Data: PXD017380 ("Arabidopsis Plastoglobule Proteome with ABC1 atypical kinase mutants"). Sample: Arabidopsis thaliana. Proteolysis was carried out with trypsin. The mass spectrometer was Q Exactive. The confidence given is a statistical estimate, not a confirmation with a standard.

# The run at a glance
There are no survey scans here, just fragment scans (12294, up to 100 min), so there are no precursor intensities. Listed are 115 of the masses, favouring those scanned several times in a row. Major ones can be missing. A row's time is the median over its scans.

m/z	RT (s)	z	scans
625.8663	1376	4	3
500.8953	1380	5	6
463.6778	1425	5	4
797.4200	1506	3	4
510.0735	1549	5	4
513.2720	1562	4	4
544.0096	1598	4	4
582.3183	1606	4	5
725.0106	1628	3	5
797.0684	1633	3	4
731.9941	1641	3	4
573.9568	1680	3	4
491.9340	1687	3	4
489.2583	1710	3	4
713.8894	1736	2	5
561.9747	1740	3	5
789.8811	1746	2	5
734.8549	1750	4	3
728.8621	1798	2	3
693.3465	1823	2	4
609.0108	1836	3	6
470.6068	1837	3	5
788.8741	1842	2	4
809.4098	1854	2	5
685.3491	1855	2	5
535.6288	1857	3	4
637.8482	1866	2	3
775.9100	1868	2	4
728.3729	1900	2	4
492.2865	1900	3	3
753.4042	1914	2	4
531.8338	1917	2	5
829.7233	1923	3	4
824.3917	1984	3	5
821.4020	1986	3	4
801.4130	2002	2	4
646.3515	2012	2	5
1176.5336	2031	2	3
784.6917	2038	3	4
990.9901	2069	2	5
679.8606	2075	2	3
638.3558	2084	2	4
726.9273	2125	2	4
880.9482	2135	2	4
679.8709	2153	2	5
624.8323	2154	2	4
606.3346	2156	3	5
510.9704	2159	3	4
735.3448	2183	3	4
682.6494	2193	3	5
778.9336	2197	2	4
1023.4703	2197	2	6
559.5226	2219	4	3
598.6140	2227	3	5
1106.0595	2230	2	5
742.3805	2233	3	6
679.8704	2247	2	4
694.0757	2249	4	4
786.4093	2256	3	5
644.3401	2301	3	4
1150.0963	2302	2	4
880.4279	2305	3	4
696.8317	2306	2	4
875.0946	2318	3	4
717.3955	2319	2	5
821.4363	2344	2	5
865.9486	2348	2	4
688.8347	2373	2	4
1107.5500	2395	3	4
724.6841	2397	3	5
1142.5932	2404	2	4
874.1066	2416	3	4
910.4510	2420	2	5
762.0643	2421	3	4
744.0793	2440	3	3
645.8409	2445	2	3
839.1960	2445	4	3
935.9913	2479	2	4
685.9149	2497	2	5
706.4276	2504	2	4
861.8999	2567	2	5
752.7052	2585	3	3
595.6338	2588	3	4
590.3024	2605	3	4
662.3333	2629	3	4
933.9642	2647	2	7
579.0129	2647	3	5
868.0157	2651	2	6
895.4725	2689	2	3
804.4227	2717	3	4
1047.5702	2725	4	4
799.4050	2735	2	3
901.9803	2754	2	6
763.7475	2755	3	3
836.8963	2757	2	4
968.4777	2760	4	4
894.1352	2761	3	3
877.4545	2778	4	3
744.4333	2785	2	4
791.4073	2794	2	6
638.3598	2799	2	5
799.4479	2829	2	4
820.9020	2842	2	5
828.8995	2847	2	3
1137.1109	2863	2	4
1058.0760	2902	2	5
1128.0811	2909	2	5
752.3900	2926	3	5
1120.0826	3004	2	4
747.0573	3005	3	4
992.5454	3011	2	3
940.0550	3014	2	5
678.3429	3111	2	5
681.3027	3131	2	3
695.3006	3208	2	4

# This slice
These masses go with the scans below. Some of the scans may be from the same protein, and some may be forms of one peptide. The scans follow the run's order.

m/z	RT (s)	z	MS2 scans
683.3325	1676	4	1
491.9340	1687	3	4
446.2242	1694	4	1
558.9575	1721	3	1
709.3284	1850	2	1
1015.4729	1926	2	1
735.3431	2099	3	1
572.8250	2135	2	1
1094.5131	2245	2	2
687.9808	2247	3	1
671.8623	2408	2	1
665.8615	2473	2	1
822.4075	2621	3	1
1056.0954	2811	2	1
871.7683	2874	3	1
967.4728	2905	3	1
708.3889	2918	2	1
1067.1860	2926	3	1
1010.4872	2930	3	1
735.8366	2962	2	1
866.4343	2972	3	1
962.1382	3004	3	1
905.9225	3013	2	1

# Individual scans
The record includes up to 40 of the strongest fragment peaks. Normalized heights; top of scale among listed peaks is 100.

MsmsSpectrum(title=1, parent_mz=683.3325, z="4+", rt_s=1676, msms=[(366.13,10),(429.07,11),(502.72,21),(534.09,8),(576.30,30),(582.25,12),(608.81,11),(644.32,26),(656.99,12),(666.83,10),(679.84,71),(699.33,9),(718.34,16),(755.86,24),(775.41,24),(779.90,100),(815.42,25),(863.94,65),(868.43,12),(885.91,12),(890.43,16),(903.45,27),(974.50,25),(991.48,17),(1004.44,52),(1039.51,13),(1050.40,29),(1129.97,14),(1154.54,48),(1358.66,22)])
ID: VEKEM[Oxidation]GAQDPASIAANQAGKEEVDAR
Estimated probability: 0.90
Ions assigned: 779.90 is y15++, 679.84 is y13++, 863.94 is y17++, 1004.44 is b9, 1154.54 is b11-H2O, 576.30 is y17+++, 903.45 is y8, 644.32 is y12++, 974.50 is y9, 815.42 is y16++, 1358.66 is y13, 502.72 is b9++, 718.34 is y6, 608.81 is y11++

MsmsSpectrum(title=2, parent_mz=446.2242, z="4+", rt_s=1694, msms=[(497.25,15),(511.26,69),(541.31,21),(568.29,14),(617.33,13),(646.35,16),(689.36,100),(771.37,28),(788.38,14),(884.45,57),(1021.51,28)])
ID: STSESGVIHLDDHGISK
Estimated probability: 0.90
Ions assigned: 689.36 is y13++, 511.26 is y9++, 884.45 is y8, 1021.51 is y9, 771.37 is y7, 541.31 is y5, 497.25 is b10-H2O++, 617.33 is y11++

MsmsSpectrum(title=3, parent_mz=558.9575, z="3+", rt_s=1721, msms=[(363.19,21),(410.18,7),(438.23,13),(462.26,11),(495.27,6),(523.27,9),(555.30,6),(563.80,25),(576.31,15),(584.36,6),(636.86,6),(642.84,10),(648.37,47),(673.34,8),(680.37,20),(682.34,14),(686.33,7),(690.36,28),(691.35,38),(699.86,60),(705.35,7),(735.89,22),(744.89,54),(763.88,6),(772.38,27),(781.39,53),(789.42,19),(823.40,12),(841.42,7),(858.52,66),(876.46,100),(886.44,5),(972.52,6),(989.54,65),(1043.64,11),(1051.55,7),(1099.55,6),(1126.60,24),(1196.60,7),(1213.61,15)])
ID: LYNGTHLSVNNVTSR
Estimated probability: 0.99
Ions assigned: 876.46 is y8, 989.54 is y9, 699.86 is y13++, 781.39 is y14++, 691.35 is y13-NH3++, 690.36 is y6, 563.80 is y10++, 1126.60 is y10, 789.42 is y7, 1213.61 is b11, 576.31 is y5, 642.84 is y12++, 673.34 is y6-NH3, 686.33 is b6, 410.18 is int. NGTH, 495.27 is y9++, 555.30 is y10-NH3++, 972.52 is y9-NH3, 1099.55 is b10, 886.44 is b8

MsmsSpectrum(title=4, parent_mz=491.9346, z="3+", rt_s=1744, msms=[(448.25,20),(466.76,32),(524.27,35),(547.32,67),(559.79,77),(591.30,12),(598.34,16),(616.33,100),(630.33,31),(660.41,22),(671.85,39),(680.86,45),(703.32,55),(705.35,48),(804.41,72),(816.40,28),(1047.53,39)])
ID: LELADKVNVEESK
Estimated probability: 0.99
Ions assigned: 616.33 is y11++, 559.79 is y10++, 804.41 is y7, 705.35 is y6, 680.86 is y12++, 671.85 is y12-H2O++, 1047.53 is y9, 524.27 is y9++, 466.76 is y8++, 591.30 is y5

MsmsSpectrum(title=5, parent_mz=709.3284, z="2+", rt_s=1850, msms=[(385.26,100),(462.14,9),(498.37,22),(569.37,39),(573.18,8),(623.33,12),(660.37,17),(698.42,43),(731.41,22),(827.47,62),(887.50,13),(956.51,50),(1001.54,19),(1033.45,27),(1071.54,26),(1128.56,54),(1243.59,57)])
ID: SSDGDEEEAIPLR
Estimated probability: 0.99
Ions assigned: 385.26 is y3, 827.47 is y7, 1243.59 is y11, 1128.56 is y10, 956.51 is y8, 698.42 is y6, 1071.54 is y9, 462.14 is b5, 573.18 is b6-H2O

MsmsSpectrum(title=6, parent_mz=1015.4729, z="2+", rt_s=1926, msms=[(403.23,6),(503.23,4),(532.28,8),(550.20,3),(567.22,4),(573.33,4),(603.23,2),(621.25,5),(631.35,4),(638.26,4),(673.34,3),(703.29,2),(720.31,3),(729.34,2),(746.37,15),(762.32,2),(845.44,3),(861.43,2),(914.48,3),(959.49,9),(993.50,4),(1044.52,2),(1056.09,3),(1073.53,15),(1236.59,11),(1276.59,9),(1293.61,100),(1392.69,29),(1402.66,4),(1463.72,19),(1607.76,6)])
ID: AFSNM[Oxidation]AVGYNNVDVEAANK
Estimated probability: 0.99
Ions assigned: 1293.61 is y12, 1392.69 is y13, 1463.72 is y14, 1073.53 is y10, 746.37 is y7, 1236.59 is y11, 1276.59 is y12-NH3, 959.49 is y9, 532.28 is y5, 403.23 is y4, 621.25 is b6-NH3, 631.35 is y6, 567.22 is b5, 503.23 is b5-CH4SO, 638.26 is b6, 550.20 is b5-NH3, 845.44 is y8, 720.31 is b7-NH3, 729.34 is y7-NH3

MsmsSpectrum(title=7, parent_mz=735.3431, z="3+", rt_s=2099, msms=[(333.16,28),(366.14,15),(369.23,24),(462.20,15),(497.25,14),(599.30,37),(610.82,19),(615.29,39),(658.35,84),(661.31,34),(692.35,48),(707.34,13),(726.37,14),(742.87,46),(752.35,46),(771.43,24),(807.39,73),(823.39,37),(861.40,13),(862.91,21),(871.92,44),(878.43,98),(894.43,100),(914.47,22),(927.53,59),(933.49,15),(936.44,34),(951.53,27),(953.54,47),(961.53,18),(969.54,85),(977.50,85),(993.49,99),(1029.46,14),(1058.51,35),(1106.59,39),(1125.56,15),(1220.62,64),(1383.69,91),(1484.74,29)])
ID: FGQEEETYNIVAAH[Oxidation]GYFGR
Estimated probability: 0.70
Ions assigned: 894.43 is y8, 993.49 is y9, 1383.69 is y12, 807.39 is y14++, 1220.62 is y11, 692.35 is y12++, 742.87 is y13++, 752.35 is y6, 871.92 is y15++, 1106.59 is y10, 823.39 is y7, 599.30 is y5, 936.44 is y16++, 1484.74 is y13, 333.16 is b3, 862.91 is y15-H2O++, 610.82 is y11++, 462.20 is b4, 497.25 is y9++

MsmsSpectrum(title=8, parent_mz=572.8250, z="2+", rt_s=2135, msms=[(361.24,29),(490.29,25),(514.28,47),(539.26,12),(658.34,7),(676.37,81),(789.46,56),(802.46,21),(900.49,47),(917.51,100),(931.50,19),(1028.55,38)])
ID: VQQIWETLK
Estimated probability: 0.99
Ions assigned: 917.51 is y7, 676.37 is y5, 789.46 is y6, 900.49 is y7-NH3, 514.28 is y8-H2O++, 1028.55 is y8-NH3, 490.29 is y4

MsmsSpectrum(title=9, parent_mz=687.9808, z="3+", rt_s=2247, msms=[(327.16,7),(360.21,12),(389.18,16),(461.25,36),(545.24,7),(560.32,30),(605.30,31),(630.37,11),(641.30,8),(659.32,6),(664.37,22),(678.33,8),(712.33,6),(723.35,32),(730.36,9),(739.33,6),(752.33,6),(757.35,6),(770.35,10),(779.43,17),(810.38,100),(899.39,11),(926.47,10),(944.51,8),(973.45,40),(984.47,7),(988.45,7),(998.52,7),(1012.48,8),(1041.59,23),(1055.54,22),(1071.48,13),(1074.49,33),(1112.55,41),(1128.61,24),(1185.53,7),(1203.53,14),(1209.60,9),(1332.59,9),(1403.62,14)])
ID: AFNPTQAEETYSM[Dioxidation]VTANR
Estimated probability: 0.90
Ions assigned: 810.38 is y7, 973.45 is y8, 461.25 is y4, 1074.49 is y9, 723.35 is y6, 560.32 is y5, 1403.62 is y12, 1203.53 is y10, 1071.48 is b10-H2O, 360.21 is y3, 1332.59 is y11, 730.36 is b7, 988.45 is b9, 1185.53 is y10-H2O, 659.32 is b6, 757.35 is y13-H2O++

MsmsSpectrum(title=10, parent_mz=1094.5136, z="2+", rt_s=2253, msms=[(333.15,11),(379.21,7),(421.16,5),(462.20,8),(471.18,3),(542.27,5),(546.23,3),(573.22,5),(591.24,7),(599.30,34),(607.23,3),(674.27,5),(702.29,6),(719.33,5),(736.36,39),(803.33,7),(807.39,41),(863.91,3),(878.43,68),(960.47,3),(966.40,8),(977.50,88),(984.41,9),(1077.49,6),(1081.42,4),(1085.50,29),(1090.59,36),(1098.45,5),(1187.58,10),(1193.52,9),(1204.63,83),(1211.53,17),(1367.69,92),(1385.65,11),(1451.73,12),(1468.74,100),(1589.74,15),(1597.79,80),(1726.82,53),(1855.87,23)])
ID: FGQEEETYNIVAAHGYFGR
Estimated probability: 0.99
Ions assigned: 1468.74 is y13, 1367.69 is y12, 977.50 is y9, 1204.63 is y11, 1597.79 is y14, 878.43 is y8, 1726.82 is y15, 807.39 is y7, 736.36 is y6, 1090.59 is y10, 599.30 is y5, 1085.50 is prec-H2O++, 1855.87 is y16, 1211.53 is b10, 1589.74 is b14, 1451.73 is y13-NH3, 333.15 is b3, 1193.52 is b10-H2O, 966.40 is b8-H2O, 462.20 is b4, 591.24 is b5, 803.33 is b7-H2O, 379.21 is y3, 1098.45 is b9, 719.33 is y6-NH3, 542.27 is y4, 1081.42 is b9-NH3, 960.47 is y9-NH3, 863.91 is y15++

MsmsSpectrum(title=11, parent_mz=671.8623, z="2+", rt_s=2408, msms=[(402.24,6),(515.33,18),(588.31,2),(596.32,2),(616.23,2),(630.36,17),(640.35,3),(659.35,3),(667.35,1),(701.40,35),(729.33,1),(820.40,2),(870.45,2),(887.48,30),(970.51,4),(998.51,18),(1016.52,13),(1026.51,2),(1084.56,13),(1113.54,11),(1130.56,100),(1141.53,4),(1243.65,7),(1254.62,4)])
ID: VINT[Formyl]WADIINR
Estimated probability: 0.90
Ions assigned: 1130.56 is y9, 701.40 is y6, 887.48 is y7, 998.51 is y8-H2O, 515.33 is y4, 630.36 is y5, 1016.52 is y8, 1113.54 is y9-NH3, 1243.65 is y10, 870.45 is y7-NH3

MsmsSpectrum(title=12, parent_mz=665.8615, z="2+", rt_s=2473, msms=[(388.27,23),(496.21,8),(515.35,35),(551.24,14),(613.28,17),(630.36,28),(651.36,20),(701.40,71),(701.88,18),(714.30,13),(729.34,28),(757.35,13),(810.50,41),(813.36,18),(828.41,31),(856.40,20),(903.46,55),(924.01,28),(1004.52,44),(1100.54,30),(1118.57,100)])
Against scan 11, this peptide measures about 12.00 Da lighter. Recurring here: scan 11's y5 and y6. Shifted by that mass: that scan's y8 to 1004.52, y9 to 1118.57.
ID: VINTW[Oxidation]ADIINR
Estimated probability: 0.75
Ions assigned: 1118.57 is y9, 701.40 is y6, 1004.52 is y8, 1100.54 is y9-H2O, 630.36 is y5

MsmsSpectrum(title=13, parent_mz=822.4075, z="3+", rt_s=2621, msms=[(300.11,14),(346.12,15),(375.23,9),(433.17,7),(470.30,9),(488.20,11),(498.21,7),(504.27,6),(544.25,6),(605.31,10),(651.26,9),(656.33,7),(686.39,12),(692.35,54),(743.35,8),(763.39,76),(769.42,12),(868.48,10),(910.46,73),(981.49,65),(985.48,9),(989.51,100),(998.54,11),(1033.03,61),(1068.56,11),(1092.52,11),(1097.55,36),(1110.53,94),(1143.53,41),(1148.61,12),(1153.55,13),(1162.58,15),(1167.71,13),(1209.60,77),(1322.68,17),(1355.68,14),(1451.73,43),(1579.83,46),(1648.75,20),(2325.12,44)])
ID: AAEESPSDVKEIVEAFASTEDLK
Estimated probability: 0.99
Ions assigned: 989.51 is y18++, 1110.53 is y10, 1209.60 is y11, 763.39 is y7, 910.46 is y8, 981.49 is y9, 1033.03 is y19++, 692.35 is y6, 1579.83 is y14, 1451.73 is y13, 1143.53 is b11, 1097.55 is y20++, 1322.68 is y12, 1355.68 is b13, 1153.55 is y21-NH3++, 488.20 is b5, 1092.52 is y10-H2O, 605.31 is y5, 375.23 is y3, 470.30 is int. VKEI, 656.33 is int. PSDVKE, 504.27 is y4

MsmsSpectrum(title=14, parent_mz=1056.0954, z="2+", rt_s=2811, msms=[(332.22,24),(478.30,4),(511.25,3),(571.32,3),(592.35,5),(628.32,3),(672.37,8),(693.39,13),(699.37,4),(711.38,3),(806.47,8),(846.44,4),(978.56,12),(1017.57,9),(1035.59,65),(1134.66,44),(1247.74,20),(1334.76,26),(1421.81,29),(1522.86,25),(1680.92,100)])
ID: LFAVGTTSSLVGTAITNAFIK
Estimated probability: 0.99
Ions assigned: 1680.92 is y17, 1035.59 is y10, 1134.66 is y11, 1421.81 is y14, 1334.76 is y13, 1522.86 is y15, 1247.74 is y12, 693.39 is y6, 978.56 is y9, 1017.57 is y10-H2O, 806.47 is y7, 672.37 is b7-H2O, 592.35 is y5, 478.30 is y4, 846.44 is b9-H2O, 571.32 is b6-H2O

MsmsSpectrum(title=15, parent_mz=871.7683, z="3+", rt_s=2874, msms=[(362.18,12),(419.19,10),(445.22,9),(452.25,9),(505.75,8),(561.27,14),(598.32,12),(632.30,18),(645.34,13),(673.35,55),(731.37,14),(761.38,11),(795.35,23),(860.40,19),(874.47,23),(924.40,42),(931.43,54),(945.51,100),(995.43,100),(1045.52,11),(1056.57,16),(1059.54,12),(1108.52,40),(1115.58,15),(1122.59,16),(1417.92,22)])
ID: SPATLQYLAPYTGAALAEYFM[Oxidation]YR
Estimated probability: 0.90
Ions assigned: 945.51 is b9, 995.43 is y7, 931.43 is y7-CH4SO, 924.40 is y6, 1108.52 is y8, 874.47 is b8, 795.35 is y5, 860.40 is y6-CH4SO, 632.30 is y4, 561.27 is int. PYTGAA, 598.32 is b6, 761.38 is b7, 452.25 is b5-H2O

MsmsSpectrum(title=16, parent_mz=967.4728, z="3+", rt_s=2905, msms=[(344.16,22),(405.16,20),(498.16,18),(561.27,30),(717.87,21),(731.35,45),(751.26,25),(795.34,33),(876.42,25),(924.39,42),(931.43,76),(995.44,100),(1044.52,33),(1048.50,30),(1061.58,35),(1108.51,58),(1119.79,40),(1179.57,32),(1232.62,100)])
Relative to scan 15, the neutral mass is about 287.11 Da heavier. The peaks in common include scan 15's y6, y7 and y8. Shifted by that mass: scan 15's b7 to 1048.50 (b10 here), b9 to 1232.62 (b12 here).
ID: TADSPATLQYLAPYTGAALAEYFM[Oxidation]YR
Estimated probability: 0.90
Ions assigned: 1232.62 is b12, 995.44 is y7, 931.43 is y7-CH4SO, 1108.51 is y8, 731.35 is y5-CH4SO, 924.39 is y6, 1044.52 is y8-CH4SO, 1048.50 is b10

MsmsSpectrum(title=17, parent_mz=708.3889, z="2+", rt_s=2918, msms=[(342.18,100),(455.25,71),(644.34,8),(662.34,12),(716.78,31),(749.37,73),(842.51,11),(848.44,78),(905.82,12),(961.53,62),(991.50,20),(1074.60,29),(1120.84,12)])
ID: LNNLLETMKPSR
Estimated probability: 0.70
Ions assigned: 342.18 is b3, 848.44 is y7, 455.25 is b4, 961.53 is y8, 1074.60 is y9

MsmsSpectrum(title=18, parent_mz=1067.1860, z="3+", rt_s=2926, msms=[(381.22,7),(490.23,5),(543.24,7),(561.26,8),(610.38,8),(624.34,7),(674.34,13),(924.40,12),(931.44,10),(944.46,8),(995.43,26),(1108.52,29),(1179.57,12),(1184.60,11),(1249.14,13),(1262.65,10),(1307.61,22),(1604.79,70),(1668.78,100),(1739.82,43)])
Relative to scan 16, this peptide measures about 299.14 Da heavier. Shared peaks include scan 16's y6, y7 and y8.
ID: VAETADSPATLQYLAPYTGAALAEYFM[Oxidation]YR
Estimated probability: 0.90
Ions assigned: 1668.78 is y14, 1604.79 is y14-CH4SO, 1739.82 is y15, 1108.52 is y8, 995.43 is y7, 1307.61 is y11, 1179.57 is y9, 924.40 is y6, 1184.60 is b12, 931.44 is y7-CH4SO

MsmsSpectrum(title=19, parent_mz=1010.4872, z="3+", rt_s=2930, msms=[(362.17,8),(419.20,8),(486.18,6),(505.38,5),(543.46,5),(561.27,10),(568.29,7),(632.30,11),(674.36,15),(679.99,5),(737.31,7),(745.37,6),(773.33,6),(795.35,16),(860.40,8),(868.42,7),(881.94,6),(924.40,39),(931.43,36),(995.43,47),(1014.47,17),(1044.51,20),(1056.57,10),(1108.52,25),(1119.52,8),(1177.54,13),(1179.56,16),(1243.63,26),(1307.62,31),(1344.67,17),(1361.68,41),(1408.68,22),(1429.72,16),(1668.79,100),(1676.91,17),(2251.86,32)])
Relative to scan 16, the neutral mass is about 129.04 Da heavier. Recurring here: that scan's y6, y7 and y8. Moved by the same mass: that scan's b10 to 1177.54 (b11 here), b12 to 1361.68 (b13 here).
ID: ETADSPATLQYLAPYTGAALAEYFM[Oxidation]YR
Estimated probability: 0.90
Ions assigned: 1668.79 is y14, 995.43 is y7, 1361.68 is b13, 924.40 is y6, 931.43 is y7-CH4SO, 1307.62 is y11, 1108.52 is y8, 1408.68 is y12, 1014.47 is b10, 1344.67 is y12-CH4SO, 795.35 is y5, 1179.56 is y9, 674.36 is int. PATLQY, 1177.54 is b11, 561.27 is int. PYTGAA, 419.20 is int. PYTG, 860.40 is y6-CH4SO, 868.42 is b9-H2O, 568.29 is y4-CH4SO, 773.33 is b8, 486.18 is b5-H2O

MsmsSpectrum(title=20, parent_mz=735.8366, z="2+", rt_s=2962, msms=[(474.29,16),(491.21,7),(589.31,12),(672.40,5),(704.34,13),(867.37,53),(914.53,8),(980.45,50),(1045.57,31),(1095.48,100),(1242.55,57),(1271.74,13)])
ID: DLFDIM[Dioxidation]DDWLR
Estimated probability: 0.90
Ions assigned: 1095.48 is y8, 1242.55 is y9, 867.37 is y6, 980.45 is y7, 704.34 is y5, 589.31 is y4, 491.21 is b4

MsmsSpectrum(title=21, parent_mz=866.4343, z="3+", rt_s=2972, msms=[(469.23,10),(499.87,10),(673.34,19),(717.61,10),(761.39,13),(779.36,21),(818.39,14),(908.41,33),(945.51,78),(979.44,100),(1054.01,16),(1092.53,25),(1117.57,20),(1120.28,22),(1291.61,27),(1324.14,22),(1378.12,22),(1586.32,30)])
Compared with scan 15, this peptide measures about 16.00 Da lighter. The peaks in common include that scan's b7 and b9. Moved by the same mass: that scan's y5 to 779.36, y6 to 908.41, y7 to 979.44, y8 to 1092.53.
ID: SPATLQYLAPYTGAALAEYFMYR
Estimated probability: 0.90
Ions assigned: 979.44 is y7, 945.51 is b9, 908.41 is y6, 1291.61 is y11, 1092.53 is y8, 779.36 is y5, 818.39 is y14-NH3++, 761.39 is b7, 469.23 is y3

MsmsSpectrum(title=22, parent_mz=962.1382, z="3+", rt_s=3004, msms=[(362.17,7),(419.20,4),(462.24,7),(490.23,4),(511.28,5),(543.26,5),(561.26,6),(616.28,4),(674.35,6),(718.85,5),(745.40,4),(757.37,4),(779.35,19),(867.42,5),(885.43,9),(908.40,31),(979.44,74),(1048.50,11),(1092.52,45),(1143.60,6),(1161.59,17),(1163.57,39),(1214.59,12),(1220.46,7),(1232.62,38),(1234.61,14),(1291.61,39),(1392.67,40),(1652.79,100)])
Compared with scan 16, this peptide measures about 16.00 Da lighter. The peaks in common include that scan's b10 and b12. Shifted by that mass: scan 16's y6 to 908.40, y7 to 979.44, y8 to 1092.52.
ID: TADSPATLQYLAPYTGAALAEYFMYR
Estimated probability: 0.99
Ions assigned: 1652.79 is y14, 979.44 is y7, 1092.52 is y8, 1392.67 is y12, 1163.57 is y9, 1291.61 is y11, 1232.62 is b12, 908.40 is y6, 779.35 is y5, 1161.59 is b11, 1234.61 is y10, 1214.59 is b12-H2O, 1048.50 is b10, 885.43 is b9, 362.17 is int. PYT, 674.35 is int. PATLQY, 867.42 is b9-H2O, 757.37 is b8, 490.23 is int. PYTGA, 419.20 is int. PYTG

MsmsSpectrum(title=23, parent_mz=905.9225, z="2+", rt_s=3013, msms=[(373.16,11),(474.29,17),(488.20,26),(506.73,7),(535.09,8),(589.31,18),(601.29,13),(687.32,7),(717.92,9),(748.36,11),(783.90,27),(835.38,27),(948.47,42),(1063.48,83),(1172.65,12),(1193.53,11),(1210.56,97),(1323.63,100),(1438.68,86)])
ID: DEKDLFDIMDDWLR
Estimated probability: 0.99
Ions assigned: 1323.63 is y10, 1210.56 is y9, 1438.68 is y11, 1063.48 is y8, 948.47 is y7, 835.38 is y6, 783.90 is y12++, 488.20 is b4, 589.31 is y4, 474.29 is y3, 601.29 is b5, 748.36 is b6, 373.16 is b3, 1193.53 is y9-NH3, 687.32 is y5-NH3

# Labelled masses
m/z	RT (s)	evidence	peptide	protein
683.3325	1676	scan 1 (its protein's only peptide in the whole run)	VEKEM[Oxidation]GAQDPASIAANQAGKEEVDAR	PABN2 (rests on one peptide)
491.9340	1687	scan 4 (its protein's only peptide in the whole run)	LELADKVNVEESK	P23-1 (rests on one peptide)
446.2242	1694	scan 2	STSESGVIHLDDHGISK	OST3B
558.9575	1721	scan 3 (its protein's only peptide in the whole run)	LYNGTHLSVNNVTSR	LCKB2 (rests on one peptide)
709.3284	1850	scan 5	SSDGDEEEAIPLR	At5g16150
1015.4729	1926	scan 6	AFSNM[Oxidation]AVGYNNVDVEAANK	HPR
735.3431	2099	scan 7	FGQEEETYNIVAAH[Oxidation]GYFGR (uncertain)	psbA, if the peptide is right
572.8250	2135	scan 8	VQQIWETLK	MSBP2
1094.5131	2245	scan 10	FGQEEETYNIVAAHGYFGR	psbA
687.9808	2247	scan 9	AFNPTQAEETYSM[Dioxidation]VTANR	psbD
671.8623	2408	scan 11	VINT[Formyl]WADIINR	psbA
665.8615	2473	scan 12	VINTW[Oxidation]ADIINR (uncertain)	psbA, if the peptide is right
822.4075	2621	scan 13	AAEESPSDVKEIVEAFASTEDLK	FAX3
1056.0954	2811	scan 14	LFAVGTTSSLVGTAITNAFIK	RER4
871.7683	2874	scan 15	SPATLQYLAPYTGAALAEYFM[Oxidation]YR	atpA
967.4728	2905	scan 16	TADSPATLQYLAPYTGAALAEYFM[Oxidation]YR	atpA
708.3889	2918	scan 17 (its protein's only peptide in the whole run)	LNNLLETMKPSR (uncertain)	P67, if the peptide is right (rests on one peptide)
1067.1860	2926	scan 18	VAETADSPATLQYLAPYTGAALAEYFM[Oxidation]YR	atpA
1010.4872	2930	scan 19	ETADSPATLQYLAPYTGAALAEYFM[Oxidation]YR	atpA
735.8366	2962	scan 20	DLFDIM[Dioxidation]DDWLR	psbD
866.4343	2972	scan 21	SPATLQYLAPYTGAALAEYFMYR	atpA
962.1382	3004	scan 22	TADSPATLQYLAPYTGAALAEYFMYR	atpA
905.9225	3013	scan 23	DEKDLFDIMDDWLR	psbD

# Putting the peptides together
- Scans 9, 20 and 23: 3 peptides of Photosystem II D2 protein (psbD, P56761). These scans cover residues 11-24 and 235-252 of its 353 residues.
- Scans 10 and 11: 2 peptides of Photosystem II protein D1 (psbA, P83755). These scans cover residues 239-257 and 313-323 of its 353 residues. Scans 7 and 12 may belong here too.
- Scans 15, 16, 18, 19, 21 and 22: 4 peptides of ATP synthase subunit alpha, chloroplastic (atpA, P56757). These scans cover residues 225-253 of its 507 residues.